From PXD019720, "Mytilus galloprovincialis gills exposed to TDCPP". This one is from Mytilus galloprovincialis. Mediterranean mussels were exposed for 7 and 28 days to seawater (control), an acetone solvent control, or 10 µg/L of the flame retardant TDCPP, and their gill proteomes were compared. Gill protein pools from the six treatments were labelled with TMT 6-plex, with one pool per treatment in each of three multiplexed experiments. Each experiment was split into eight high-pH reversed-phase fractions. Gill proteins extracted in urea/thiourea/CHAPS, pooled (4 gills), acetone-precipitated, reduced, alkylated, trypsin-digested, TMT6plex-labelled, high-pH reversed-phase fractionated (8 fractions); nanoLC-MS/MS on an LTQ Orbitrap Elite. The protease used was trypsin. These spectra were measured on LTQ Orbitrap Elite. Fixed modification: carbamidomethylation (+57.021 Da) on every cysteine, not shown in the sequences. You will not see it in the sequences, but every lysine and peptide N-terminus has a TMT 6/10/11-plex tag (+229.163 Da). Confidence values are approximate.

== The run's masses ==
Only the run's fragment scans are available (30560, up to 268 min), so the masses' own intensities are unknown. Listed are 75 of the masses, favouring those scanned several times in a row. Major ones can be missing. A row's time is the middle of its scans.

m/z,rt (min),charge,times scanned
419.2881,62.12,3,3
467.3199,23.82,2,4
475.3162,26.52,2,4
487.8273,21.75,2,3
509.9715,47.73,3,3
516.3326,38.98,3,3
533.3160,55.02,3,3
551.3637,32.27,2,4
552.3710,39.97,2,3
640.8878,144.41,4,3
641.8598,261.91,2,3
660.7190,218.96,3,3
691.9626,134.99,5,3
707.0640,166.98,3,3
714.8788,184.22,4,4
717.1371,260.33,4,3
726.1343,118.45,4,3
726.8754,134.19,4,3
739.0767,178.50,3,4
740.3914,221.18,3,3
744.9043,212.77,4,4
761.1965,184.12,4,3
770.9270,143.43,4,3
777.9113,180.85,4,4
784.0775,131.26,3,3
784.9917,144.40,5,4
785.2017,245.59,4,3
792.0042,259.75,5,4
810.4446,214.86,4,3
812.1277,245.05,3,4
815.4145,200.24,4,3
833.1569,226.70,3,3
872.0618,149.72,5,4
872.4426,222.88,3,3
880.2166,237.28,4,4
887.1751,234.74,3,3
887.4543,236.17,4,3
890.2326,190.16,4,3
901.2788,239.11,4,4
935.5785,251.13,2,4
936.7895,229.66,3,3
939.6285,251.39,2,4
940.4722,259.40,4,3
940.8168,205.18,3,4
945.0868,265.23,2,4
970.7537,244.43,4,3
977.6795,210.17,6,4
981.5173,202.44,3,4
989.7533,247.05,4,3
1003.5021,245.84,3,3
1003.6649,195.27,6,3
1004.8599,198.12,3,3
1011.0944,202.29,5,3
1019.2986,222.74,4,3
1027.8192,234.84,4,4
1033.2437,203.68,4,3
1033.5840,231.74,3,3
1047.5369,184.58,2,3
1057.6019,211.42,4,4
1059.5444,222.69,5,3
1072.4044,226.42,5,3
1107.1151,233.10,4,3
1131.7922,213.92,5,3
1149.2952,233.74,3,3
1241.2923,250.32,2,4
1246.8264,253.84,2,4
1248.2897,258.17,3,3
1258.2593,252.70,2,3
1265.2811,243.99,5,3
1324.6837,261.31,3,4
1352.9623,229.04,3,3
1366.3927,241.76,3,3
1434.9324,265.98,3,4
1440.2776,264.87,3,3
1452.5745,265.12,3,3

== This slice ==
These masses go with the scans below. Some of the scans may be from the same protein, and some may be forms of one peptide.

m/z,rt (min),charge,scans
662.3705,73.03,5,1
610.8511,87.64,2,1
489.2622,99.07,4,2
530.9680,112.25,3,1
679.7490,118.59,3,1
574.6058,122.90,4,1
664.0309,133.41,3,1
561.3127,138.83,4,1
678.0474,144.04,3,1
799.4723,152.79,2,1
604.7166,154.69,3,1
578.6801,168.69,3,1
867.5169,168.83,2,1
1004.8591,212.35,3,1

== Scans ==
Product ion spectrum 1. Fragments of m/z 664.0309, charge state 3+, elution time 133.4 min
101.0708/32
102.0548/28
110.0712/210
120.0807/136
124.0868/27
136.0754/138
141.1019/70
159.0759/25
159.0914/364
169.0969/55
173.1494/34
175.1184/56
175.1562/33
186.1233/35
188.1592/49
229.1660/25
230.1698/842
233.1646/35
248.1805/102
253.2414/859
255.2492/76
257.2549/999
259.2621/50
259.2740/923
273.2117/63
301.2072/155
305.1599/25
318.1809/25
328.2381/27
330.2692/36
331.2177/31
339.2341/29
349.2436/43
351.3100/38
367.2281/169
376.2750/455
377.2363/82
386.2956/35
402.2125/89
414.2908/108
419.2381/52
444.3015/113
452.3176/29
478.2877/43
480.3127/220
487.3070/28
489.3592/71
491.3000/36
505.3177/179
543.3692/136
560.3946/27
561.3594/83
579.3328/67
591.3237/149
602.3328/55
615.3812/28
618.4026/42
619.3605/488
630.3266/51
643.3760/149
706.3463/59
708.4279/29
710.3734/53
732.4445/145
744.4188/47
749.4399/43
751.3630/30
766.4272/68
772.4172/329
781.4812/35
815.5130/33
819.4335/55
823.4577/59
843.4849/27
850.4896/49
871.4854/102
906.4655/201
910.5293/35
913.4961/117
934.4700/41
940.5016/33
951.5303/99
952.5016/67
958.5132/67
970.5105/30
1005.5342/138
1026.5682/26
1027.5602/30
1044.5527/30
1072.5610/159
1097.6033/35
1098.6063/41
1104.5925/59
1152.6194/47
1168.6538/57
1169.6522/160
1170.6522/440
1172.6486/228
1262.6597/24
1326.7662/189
Ranked matches:
1) HLYEVSNWINEK - 0.99
Assigned peaks: 102.0548 (imm. E), 110.0712 (imm. H), 136.0754 (imm. Y), 159.0914 (imm. W), 230.1698 (intact tag), 339.2341 (a1), 367.2281 (b1), 376.2750 (y1), 452.3176 (a2), 480.3127 (b2), 487.3070 (y2-H2O), 505.3177 (y2), 602.3328 (y3-NH3), 615.3812 (a3), 619.3605 (y3), 643.3760 (b3), 732.4445 (y4), 744.4188 (a4), 772.4172 (b4), 871.4854 (b5), 940.5016 (b6-H2O), 958.5132 (b6), 1072.5610 (b7)
Probable co-eluting peptide: FTTMLEK [z=2] - 478.2877 (b2), 579.3328 (b3), 618.4026 (y3), 710.3734 (b4), 749.4399 (y4), 823.4577 (b5), 850.4896 (y5), 951.5303 (y6), 952.5016 (b6)

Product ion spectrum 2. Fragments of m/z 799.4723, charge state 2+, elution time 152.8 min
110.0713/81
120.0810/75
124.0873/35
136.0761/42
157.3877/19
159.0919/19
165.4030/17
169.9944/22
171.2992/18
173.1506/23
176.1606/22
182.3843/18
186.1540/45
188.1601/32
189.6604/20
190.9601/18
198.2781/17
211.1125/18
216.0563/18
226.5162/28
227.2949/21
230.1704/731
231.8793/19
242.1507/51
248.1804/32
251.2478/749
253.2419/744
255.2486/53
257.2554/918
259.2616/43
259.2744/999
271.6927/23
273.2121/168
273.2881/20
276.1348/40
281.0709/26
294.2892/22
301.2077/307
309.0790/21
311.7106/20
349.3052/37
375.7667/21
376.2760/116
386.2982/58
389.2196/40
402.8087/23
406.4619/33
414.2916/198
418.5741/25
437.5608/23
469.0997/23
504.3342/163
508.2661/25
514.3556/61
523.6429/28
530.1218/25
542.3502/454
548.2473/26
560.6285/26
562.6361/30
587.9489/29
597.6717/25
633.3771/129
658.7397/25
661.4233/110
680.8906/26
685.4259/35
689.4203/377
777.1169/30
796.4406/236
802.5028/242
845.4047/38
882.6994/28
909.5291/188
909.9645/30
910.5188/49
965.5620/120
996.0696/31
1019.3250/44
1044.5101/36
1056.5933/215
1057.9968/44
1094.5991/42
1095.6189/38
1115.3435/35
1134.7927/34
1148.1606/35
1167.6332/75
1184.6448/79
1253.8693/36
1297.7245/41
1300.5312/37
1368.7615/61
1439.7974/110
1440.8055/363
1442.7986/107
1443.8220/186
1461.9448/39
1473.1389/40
Ranked matches:
1) ALQFLYEQK - 0.99
Assigned peaks: 120.0810 (imm. F), 136.0761 (imm. Y), 230.1704 (intact tag), 273.2121 (a1), 301.2077 (b1), 376.2760 (y1), 386.2982 (a2), 389.2196 (int LQF), 414.2916 (b2), 504.3342 (y2), 514.3556 (a3), 542.3502 (b3), 633.3771 (y3), 661.4233 (a4), 689.4203 (b4), 796.4406 (y4), 802.5028 (b5), 909.5291 (y5), 965.5620 (b6), 1056.5933 (y6), 1094.5991 (b7), 1167.6332 (y7-NH3), 1184.6448 (y7), 1297.7245 (y8)

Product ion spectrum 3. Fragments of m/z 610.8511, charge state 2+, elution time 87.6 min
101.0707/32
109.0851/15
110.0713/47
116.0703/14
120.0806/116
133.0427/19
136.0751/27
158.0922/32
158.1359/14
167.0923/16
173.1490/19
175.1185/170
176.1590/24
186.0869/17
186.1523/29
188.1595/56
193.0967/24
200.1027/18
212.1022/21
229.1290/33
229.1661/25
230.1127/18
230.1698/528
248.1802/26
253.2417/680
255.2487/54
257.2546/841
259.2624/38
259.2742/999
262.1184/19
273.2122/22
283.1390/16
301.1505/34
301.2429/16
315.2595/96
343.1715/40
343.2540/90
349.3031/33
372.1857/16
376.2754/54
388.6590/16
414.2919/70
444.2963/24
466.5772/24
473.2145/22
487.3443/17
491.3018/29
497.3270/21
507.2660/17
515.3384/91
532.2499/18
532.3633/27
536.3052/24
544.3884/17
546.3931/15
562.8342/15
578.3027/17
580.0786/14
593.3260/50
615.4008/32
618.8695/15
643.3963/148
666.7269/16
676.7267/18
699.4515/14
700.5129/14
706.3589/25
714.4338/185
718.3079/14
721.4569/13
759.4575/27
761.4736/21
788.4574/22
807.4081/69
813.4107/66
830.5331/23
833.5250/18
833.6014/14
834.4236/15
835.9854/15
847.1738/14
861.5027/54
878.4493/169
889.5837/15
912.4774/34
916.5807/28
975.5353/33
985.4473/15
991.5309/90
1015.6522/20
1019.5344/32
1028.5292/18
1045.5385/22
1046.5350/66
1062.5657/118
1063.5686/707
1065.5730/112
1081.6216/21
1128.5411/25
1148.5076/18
Ranked matches:
1) LATQAFNAR - 0.99
Assigned peaks: 101.0707 (imm. Q), 120.0806 (imm. F), 158.0922 (y1-NH3), 175.1185 (y1), 229.1290 (y2-NH3), 230.1698 (intact tag), 283.1390 (int ATQ-H2O), 301.1505 (int ATQ), 315.2595 (a1), 343.1715 (y3-NH3), 343.2540 (b1), 372.1857 (int ATQA), 414.2919 (b2), 487.3443 (a3), 497.3270 (b3-H2O), 507.2660 (y4), 515.3384 (b3), 578.3027 (y5), 615.4008 (a4), 643.3963 (b4), 706.3589 (y6), 714.4338 (b5), 807.4081 (y7), 861.5027 (b6), 878.4493 (y8), 975.5353 (b7)

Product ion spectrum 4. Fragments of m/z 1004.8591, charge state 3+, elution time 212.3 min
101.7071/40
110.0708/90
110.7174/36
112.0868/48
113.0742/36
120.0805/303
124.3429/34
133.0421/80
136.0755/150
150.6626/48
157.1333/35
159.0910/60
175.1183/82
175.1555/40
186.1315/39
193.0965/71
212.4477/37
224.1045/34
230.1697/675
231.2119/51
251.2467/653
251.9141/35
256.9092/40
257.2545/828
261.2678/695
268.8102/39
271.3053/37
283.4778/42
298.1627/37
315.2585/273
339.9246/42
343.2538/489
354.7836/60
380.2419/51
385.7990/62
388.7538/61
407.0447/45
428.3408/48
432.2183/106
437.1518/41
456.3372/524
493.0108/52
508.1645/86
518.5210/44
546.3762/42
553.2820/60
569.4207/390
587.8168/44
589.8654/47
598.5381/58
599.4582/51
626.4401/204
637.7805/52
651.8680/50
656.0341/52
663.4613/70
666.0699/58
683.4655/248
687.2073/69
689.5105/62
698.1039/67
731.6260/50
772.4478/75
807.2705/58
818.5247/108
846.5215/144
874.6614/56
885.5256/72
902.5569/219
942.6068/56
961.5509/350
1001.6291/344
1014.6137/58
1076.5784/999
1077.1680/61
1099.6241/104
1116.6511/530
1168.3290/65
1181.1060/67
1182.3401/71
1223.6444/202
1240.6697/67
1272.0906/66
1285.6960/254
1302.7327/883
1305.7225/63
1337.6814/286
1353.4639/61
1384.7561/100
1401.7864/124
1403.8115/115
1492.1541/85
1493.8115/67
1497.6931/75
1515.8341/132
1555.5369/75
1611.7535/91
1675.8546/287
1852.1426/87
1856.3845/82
Ranked matches:
1) LLLGGYDDFNCNVWDVLKQER - 0.99
Assigned peaks: 112.0868 (imm. R-NH3), 120.0805 (imm. F), 133.0421 (imm. C(cam)), 136.0755 (imm. Y), 159.0910 (imm. W), 175.1183 (y1), 230.1697 (intact tag), 315.2585 (a1), 343.2538 (b1), 428.3408 (a2), 432.2183 (y3), 456.3372 (b2), 569.4207 (b3), 626.4401 (b4), 651.8680 (y8^2), 683.4655 (b5), 772.4478 (y4-NH3), 818.5247 (a6), 846.5215 (b6), 885.5256 (y5-NH3), 902.5569 (y5), 961.5509 (b7), 1001.6291 (y6), 1076.5784 (b8), 1099.6241 (y7-NH3), 1116.6511 (y7), 1223.6444 (b9), 1285.6960 (y8-NH3), 1302.7327 (y8), 1337.6814 (b10), 1384.7561 (y9-NH3), 1401.7864 (y9), 1515.8341 (y10), 1611.7535 (b12), 1675.8546 (y11)

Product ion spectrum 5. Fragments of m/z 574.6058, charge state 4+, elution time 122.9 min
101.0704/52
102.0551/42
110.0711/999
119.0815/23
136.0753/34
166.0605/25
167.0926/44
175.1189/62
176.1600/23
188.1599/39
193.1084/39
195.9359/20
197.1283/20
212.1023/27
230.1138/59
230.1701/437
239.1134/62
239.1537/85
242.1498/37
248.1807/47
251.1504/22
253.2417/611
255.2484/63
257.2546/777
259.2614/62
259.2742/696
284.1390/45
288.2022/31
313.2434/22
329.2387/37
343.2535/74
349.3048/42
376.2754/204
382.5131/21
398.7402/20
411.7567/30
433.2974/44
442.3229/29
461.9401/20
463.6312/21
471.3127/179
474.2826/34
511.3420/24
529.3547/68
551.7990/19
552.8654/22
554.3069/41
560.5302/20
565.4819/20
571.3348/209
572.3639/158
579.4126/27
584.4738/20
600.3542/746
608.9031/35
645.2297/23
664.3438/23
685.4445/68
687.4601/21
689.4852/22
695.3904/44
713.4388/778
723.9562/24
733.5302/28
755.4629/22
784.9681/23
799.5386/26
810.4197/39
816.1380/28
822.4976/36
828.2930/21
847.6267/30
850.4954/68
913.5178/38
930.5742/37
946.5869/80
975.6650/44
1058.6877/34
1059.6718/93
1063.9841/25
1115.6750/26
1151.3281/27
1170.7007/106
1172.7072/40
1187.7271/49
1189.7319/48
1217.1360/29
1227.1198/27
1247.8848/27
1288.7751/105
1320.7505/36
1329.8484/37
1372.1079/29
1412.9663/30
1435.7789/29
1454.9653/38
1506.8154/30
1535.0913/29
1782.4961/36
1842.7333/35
Ranked matches:
1) LQELHTQLQELKK - 0.99
Assigned peaks: 101.0704 (imm. Q), 102.0551 (imm. E), 110.0711 (imm. H), 230.1701 (intact tag), 343.2535 (b1), 376.2754 (y1), 471.3127 (b2), 572.3639 (a3), 600.3542 (b3), 608.9031 (y6^2), 685.4445 (a4), 713.4388 (b4), 733.5302 (y2), 822.4976 (a5), 850.4954 (b5), 975.6650 (y4), 1320.7505 (b9)

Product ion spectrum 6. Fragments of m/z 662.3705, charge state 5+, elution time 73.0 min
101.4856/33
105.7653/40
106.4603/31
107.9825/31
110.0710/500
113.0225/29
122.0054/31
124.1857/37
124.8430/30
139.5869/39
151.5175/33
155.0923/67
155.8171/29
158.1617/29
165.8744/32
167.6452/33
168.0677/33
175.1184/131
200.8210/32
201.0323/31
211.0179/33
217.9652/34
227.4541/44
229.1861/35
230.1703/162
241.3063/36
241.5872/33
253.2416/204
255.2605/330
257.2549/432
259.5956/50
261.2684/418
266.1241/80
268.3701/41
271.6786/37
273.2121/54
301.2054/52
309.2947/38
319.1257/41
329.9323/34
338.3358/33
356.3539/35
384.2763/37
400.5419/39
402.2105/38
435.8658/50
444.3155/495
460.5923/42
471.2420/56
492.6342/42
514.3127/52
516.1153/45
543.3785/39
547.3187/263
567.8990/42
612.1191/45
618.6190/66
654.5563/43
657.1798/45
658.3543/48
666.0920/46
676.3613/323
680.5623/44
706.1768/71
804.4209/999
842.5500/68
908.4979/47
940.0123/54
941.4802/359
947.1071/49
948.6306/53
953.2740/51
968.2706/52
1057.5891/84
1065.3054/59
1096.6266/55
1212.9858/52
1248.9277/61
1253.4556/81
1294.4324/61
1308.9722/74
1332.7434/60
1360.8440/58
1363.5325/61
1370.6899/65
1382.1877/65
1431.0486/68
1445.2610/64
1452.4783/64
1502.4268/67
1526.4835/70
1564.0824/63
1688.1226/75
Ranked matches:
1) ASPKPSPSKPSASASEAVHQEGTLTR - 0.90
Assigned peaks: 110.0710 (imm. H), 175.1184 (y1), 230.1703 (intact tag), 273.2121 (a1), 301.2054 (b1), 471.2420 (y8^2), 547.3187 (y5), 658.3543 (y6-H2O), 676.3613 (y6), 804.4209 (y7), 842.5500 (b4), 941.4802 (y8)

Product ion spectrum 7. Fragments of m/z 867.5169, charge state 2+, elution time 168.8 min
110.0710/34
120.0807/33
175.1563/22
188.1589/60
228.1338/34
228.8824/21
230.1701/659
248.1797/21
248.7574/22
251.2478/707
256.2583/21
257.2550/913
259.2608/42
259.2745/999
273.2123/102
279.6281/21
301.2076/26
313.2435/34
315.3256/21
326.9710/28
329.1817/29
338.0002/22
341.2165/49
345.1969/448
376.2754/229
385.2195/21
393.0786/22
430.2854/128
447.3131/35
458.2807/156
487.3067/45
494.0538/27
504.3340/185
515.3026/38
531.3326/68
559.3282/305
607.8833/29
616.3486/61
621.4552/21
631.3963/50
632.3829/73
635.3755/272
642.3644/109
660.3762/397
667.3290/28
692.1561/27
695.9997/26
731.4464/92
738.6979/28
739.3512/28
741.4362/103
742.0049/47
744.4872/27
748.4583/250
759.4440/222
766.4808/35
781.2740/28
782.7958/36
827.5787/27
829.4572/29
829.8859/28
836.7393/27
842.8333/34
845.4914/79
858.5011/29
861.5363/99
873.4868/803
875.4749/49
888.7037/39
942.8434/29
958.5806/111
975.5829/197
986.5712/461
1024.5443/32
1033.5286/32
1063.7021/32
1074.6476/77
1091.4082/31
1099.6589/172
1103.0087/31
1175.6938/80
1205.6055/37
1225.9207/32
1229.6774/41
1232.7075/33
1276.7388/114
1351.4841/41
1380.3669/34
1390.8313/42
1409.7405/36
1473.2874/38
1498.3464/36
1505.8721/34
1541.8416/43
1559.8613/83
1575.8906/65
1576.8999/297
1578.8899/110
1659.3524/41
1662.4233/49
Ranked matches:
1) DLTTVNLLMQK - 0.99
Assigned peaks: 228.1338 (int NL), 230.1701 (intact tag), 341.2165 (int NLL), 345.1969 (b1), 376.2754 (y1), 430.2854 (a2), 458.2807 (b2), 487.3067 (y2-NH3), 504.3340 (y2), 531.3326 (a3), 559.3282 (b3), 632.3829 (a4), 635.3755 (y3), 642.3644 (b4-H2O), 660.3762 (b4), 731.4464 (a5), 741.4362 (b5-H2O), 748.4583 (y4), 759.4440 (b5), 845.4914 (a6), 858.5011 (parent-H2O^2), 861.5363 (y5), 873.4868 (b6), 958.5806 (a7), 975.5829 (y6), 986.5712 (b7), 1074.6476 (y7), 1099.6589 (b8), 1175.6938 (y8), 1276.7388 (y9)

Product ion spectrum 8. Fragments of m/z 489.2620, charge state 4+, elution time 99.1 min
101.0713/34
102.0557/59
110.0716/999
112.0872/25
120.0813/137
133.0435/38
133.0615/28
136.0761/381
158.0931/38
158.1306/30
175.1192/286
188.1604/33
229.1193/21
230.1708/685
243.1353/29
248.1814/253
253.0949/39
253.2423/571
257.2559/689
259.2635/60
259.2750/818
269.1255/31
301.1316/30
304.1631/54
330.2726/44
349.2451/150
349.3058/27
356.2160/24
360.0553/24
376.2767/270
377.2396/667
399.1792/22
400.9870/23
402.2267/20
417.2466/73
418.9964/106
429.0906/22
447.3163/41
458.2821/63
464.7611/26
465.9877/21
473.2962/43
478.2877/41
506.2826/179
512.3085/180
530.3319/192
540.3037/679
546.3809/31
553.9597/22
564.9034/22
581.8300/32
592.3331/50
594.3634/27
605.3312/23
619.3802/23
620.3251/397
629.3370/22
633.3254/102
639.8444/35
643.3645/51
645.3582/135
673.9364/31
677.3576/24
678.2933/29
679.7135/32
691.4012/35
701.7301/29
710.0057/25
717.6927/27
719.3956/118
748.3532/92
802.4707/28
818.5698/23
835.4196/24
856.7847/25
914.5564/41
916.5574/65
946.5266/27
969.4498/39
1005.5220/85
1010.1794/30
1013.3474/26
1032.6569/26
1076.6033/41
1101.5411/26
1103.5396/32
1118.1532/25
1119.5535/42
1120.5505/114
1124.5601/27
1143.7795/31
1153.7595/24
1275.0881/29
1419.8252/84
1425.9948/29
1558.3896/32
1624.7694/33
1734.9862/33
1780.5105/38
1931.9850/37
Ranked matches:
1) FYHDCKDLLER - 0.99
Assigned peaks: 102.0557 (imm. E), 110.0716 (imm. H), 112.0872 (imm. R-NH3), 120.0813 (imm. F), 133.0435 (imm. C(cam)), 136.0761 (imm. Y), 158.0931 (y1-NH3), 175.1192 (y1), 230.1708 (intact tag), 304.1631 (y2), 349.2451 (a1), 356.2160 (int LLE), 377.2396 (b1), 417.2466 (y3), 512.3085 (a2), 530.3319 (y4), 540.3037 (b2), 581.8300 (y7^2), 633.3254 (int DCK), 645.3582 (y5), 677.3576 (b3), 748.3532 (int DCKD)

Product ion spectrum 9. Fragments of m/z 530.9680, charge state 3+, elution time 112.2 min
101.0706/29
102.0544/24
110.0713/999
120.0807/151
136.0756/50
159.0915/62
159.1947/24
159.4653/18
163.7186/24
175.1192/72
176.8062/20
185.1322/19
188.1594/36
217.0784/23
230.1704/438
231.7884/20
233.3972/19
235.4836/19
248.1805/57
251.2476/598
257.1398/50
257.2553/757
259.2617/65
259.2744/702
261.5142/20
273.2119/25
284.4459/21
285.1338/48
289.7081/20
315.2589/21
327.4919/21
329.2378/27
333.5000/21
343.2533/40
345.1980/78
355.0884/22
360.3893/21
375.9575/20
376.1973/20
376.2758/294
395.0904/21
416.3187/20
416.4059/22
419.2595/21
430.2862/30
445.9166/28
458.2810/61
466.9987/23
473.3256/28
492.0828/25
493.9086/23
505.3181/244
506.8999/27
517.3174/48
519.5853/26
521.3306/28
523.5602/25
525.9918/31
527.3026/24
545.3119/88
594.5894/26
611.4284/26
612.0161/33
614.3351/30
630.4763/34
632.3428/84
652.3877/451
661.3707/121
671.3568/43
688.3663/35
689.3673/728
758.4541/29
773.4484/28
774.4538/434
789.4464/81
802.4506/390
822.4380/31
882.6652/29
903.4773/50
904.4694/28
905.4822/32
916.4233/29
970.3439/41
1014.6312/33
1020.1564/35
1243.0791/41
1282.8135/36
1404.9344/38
Ranked matches:
1) DLSSGLHFEK - 0.99
Assigned peaks: 102.0544 (imm. E), 110.0713 (imm. H), 120.0807 (imm. F), 230.1704 (intact tag), 257.1398 (int HF-CO), 285.1338 (int HF), 345.1980 (b1), 376.2758 (y1), 430.2862 (a2), 458.2810 (b2), 505.3181 (y2), 517.3174 (a3), 527.3026 (b3-H2O), 545.3119 (b3), 614.3351 (b4-H2O), 632.3428 (b4), 652.3877 (y3), 661.3707 (a5), 671.3568 (b5-H2O), 689.3673 (b5), 774.4538 (a6), 789.4464 (y4), 802.4506 (b6)

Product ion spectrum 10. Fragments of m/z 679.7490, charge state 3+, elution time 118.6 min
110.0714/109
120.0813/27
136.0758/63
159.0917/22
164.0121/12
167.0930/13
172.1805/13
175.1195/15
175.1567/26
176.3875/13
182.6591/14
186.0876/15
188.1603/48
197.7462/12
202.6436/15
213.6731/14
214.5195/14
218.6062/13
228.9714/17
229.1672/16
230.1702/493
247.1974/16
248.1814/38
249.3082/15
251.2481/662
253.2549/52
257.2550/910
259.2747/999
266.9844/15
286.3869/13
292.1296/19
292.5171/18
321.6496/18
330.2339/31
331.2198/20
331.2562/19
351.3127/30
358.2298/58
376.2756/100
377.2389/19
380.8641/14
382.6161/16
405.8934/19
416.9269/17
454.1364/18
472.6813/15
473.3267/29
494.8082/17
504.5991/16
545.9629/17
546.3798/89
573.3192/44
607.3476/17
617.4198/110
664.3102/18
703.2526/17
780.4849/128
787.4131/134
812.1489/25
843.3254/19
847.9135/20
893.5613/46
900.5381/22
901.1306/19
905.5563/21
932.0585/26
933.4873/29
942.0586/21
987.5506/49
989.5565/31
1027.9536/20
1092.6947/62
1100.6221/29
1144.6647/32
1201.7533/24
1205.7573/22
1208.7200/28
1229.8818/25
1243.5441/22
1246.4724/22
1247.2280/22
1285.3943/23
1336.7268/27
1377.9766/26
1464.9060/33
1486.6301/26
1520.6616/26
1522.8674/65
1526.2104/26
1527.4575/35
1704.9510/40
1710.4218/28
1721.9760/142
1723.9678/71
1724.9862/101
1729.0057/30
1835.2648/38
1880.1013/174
Ranked matches:
1) QSQVDKLYAGLK - 0.90
Assigned peaks: 136.0758 (imm. Y), 230.1702 (intact tag), 330.2339 (a1), 358.2298 (b1), 376.2756 (y1), 546.3798 (y3), 573.3192 (b3), 617.4198 (y4), 780.4849 (y5), 787.4131 (b5), 893.5613 (y6), 1144.6647 (b6), 1464.9060 (y9)

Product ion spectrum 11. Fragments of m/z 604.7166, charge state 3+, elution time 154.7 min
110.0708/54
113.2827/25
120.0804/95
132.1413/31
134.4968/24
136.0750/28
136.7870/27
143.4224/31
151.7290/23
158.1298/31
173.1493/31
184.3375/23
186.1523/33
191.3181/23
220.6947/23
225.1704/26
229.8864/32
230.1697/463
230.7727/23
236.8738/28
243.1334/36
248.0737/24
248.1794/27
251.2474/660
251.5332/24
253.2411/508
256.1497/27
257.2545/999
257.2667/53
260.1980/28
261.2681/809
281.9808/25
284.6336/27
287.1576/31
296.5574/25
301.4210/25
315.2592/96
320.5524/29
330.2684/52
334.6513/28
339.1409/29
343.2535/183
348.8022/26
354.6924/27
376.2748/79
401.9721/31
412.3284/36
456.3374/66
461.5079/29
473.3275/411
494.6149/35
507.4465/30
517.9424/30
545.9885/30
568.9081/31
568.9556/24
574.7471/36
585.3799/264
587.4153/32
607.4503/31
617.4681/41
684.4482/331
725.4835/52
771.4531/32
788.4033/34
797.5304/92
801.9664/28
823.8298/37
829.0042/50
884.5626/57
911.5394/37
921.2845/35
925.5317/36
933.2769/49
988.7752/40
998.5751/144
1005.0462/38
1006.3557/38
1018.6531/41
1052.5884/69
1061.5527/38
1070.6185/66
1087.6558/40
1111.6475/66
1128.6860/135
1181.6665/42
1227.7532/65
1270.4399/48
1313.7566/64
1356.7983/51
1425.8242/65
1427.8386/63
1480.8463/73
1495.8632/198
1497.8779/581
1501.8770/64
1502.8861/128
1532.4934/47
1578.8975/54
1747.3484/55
Ranked matches:
1) LLEVLSGERLPK - 0.99
Assigned peaks: 230.1697 (intact tag), 315.2592 (a1), 343.2535 (b1), 376.2748 (y1), 456.3374 (b2), 473.3275 (y2), 585.3799 (b3), 684.4482 (b4), 725.4835 (y4-NH3), 797.5304 (b5), 884.5626 (b6), 998.5751 (y7-NH3), 1070.6185 (b8), 1128.6860 (y8), 1227.7532 (y9), 1356.7983 (y10)

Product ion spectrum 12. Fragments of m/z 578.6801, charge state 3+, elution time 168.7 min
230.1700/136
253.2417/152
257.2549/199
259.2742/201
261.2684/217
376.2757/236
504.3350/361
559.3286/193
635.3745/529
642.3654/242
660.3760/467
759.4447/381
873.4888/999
Same neutral mass as scan 7, in a different charge state and at about the same time. The peaks in common include that scan's b3, b4, b5, b6, y1, y2 and y3.
Ranked matches:
1) DLTTVNLLMQK - 0.99
Assigned peaks: 230.1700 (intact tag), 376.2757 (y1), 504.3350 (y2), 559.3286 (b3), 635.3745 (y3), 642.3654 (b4-H2O), 660.3760 (b4), 759.4447 (b5), 873.4888 (b6)

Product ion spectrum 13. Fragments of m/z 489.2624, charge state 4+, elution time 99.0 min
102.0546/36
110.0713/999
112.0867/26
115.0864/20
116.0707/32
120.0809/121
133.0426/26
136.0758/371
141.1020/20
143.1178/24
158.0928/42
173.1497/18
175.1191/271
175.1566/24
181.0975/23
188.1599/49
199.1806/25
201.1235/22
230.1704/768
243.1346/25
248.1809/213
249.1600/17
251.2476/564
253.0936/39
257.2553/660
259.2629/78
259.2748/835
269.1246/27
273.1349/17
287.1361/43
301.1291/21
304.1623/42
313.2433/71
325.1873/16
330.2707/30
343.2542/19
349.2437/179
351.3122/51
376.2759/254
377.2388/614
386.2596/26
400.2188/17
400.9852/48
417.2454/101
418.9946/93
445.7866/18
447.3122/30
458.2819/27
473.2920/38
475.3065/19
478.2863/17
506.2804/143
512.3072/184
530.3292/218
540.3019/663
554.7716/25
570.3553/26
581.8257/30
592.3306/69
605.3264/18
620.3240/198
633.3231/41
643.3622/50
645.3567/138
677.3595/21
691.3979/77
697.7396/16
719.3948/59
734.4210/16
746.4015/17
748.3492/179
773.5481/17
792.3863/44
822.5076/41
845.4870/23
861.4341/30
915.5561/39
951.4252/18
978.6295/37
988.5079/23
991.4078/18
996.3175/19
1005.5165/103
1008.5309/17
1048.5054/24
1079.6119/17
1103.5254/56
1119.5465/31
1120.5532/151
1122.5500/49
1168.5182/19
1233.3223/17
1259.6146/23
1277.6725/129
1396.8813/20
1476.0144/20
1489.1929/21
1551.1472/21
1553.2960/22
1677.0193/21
The same precursor as scan 8 and at about the same time. Shared peaks include that scan's b2, b3, y1, y2, y3, y4, y5 and y7^2.
Ranked matches:
1) FYHDCKDLLER - 0.99
Assigned peaks: 102.0546 (imm. E), 110.0713 (imm. H), 112.0867 (imm. R-NH3), 120.0809 (imm. F), 133.0426 (imm. C(cam)), 136.0758 (imm. Y), 158.0928 (y1-NH3), 175.1191 (y1), 230.1704 (intact tag), 243.1346 (int LE), 253.0936 (int HD), 273.1349 (int YH-CO), 287.1361 (y2-NH3), 301.1291 (int YH), 304.1623 (y2), 349.2437 (a1), 377.2388 (b1), 400.2188 (y3-NH3), 417.2454 (y3), 473.2920 (int KD), 512.3072 (a2), 530.3292 (y4), 540.3019 (b2), 581.8257 (y7^2), 633.3231 (int DCK), 645.3567 (y5), 677.3595 (b3), 746.4015 (int CKDL), 748.3492 (int DCKD), 792.3863 (b4), 1277.6725 (y8)

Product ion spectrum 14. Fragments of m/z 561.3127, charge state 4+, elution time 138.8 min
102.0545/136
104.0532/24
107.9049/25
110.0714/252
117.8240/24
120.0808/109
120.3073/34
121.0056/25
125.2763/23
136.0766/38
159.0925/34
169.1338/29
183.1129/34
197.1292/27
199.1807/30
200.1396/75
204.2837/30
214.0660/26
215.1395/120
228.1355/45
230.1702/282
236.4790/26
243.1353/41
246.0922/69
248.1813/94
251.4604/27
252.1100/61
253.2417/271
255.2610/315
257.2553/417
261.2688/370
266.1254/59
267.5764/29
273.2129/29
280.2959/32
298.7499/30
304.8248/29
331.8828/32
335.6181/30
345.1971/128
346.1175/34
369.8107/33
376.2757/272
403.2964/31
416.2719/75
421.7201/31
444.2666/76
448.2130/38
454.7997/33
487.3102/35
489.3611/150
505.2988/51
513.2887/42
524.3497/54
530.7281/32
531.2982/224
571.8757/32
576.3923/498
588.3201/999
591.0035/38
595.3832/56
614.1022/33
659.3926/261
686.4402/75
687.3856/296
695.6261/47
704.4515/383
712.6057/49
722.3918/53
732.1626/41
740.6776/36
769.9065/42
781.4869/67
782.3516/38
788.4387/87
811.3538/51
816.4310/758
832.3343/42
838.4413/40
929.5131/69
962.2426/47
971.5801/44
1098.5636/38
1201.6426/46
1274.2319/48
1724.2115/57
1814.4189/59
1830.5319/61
Ranked matches:
1) DVSGVELLMNNHQSLK - 0.99
Assigned peaks: 102.0545 (imm. E), 104.0532 (imm. M), 110.0714 (imm. H), 215.1395 (int EL-CO), 230.1702 (intact tag), 243.1353 (int EL), 246.0922 (int MN), 252.1100 (int NH), 266.1254 (int HQ), 345.1971 (b1), 376.2757 (y1), 416.2719 (a2), 444.2666 (b2), 489.3611 (y2), 513.2887 (b3-H2O), 531.2982 (b3), 576.3923 (y3), 588.3201 (b4), 659.3926 (a5), 686.4402 (y4-H2O), 687.3856 (b5), 704.4515 (y4), 788.4387 (a6), 816.4310 (b6), 929.5131 (b7)

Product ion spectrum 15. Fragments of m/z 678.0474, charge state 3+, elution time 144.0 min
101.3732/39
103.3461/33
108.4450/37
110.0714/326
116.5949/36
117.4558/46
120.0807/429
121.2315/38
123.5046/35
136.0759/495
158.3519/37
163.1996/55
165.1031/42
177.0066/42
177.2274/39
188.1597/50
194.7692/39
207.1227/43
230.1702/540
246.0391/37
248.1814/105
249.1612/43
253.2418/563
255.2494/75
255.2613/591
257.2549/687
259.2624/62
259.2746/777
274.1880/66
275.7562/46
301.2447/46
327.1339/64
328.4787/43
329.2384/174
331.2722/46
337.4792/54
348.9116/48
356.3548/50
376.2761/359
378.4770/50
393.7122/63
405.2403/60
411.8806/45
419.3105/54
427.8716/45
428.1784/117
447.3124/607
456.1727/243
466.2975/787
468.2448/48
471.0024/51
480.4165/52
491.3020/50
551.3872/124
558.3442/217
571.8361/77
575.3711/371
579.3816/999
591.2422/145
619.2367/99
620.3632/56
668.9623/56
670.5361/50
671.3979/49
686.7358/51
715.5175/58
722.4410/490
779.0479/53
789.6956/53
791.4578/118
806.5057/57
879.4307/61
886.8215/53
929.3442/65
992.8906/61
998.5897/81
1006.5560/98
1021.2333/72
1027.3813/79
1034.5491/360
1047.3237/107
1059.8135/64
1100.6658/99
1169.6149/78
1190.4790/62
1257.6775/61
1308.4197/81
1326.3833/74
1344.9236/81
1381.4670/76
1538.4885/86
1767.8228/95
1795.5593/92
Ranked matches:
1) VHLPN(deam)GGEYLFQAK - 0.90
Assigned peaks: 110.0714 (imm. H), 120.0807 (imm. F), 136.0759 (imm. Y), 230.1702 (intact tag), 301.2447 (a1), 329.2384 (b1), 376.2761 (y1), 447.3124 (y2), 456.1727 (int PN(deam)GGE), 466.2975 (b2), 551.3872 (a3), 558.3442 (y3-NH3), 575.3711 (y3), 579.3816 (b3), 619.2367 (int PN(deam)GGEY), 722.4410 (y4), 791.4578 (b5), 998.5897 (y6), 1006.5560 (a8), 1034.5491 (b8)

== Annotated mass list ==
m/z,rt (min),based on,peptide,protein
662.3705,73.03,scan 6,ASPKPSPSKPSASASEAVHQEGTLTR,Spectrin beta chain (A0A8B6DD73)
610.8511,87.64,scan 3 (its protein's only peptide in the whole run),LATQAFNAR,Laminin G domain-containing protein (A0A8B6BK20) (rests on one peptide)
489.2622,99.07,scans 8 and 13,FYHDCKDLLER,Spectrin beta chain (A0A8B6DD73)
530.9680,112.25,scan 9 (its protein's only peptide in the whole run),DLSSGLHFEK,Signal recognition particle subunit SRP72 (A0A8B6EM39) (rests on one peptide)
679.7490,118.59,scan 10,QSQVDKLYAGLK,Spectrin beta chain (A0A8B6DD73)
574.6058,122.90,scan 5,LQELHTQLQELKK,Spectrin beta (A0A8B6ERW8)
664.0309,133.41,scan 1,HLYEVSNWINEK,Spectrin beta (A0A8B6ERW8)
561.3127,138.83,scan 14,DVSGVELLMNNHQSLK,Spectrin beta chain (A0A8B6DD73)
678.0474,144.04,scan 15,VHLPN(deam)GGEYLFQAK,Spectrin beta chain (A0A8B6DD73)
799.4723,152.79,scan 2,ALQFLYEQK,Spectrin beta chain (A0A8B6DD73)
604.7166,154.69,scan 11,LLEVLSGERLPK,Spectrin beta chain (A0A8B6DD73)
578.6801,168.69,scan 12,DLTTVNLLMQK,Spectrin beta chain (A0A8B6DD73)
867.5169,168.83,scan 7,DLTTVNLLMQK,Spectrin beta chain (A0A8B6DD73)
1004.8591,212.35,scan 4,LLLGGYDDFNCNVWDVLKQER,Guanine nucleotide-binding protein G(I)/G(S)/G(T) subunit beta-1 (A0A8B6ERM7)

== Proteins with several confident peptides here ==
- Scans 1 and 5: 2 peptides of Spectrin beta (MGAL_10B013997, A0A8B6ERW8). These scans cover residues 929-940 and 1213-1225 of its 1383 residues.
- Scans 2, 6, 7, 8, 10, 11, 12, 13, 14 and 15: 8 peptides of Spectrin beta chain (MGAL_10B079156, A0A8B6DD73). These scans cover residues 85-96, 113-121, 1410-1420, 1672-1683, 1809-1819, 1941-1956, 2223-2248 and 2321-2334 of its 2388 residues.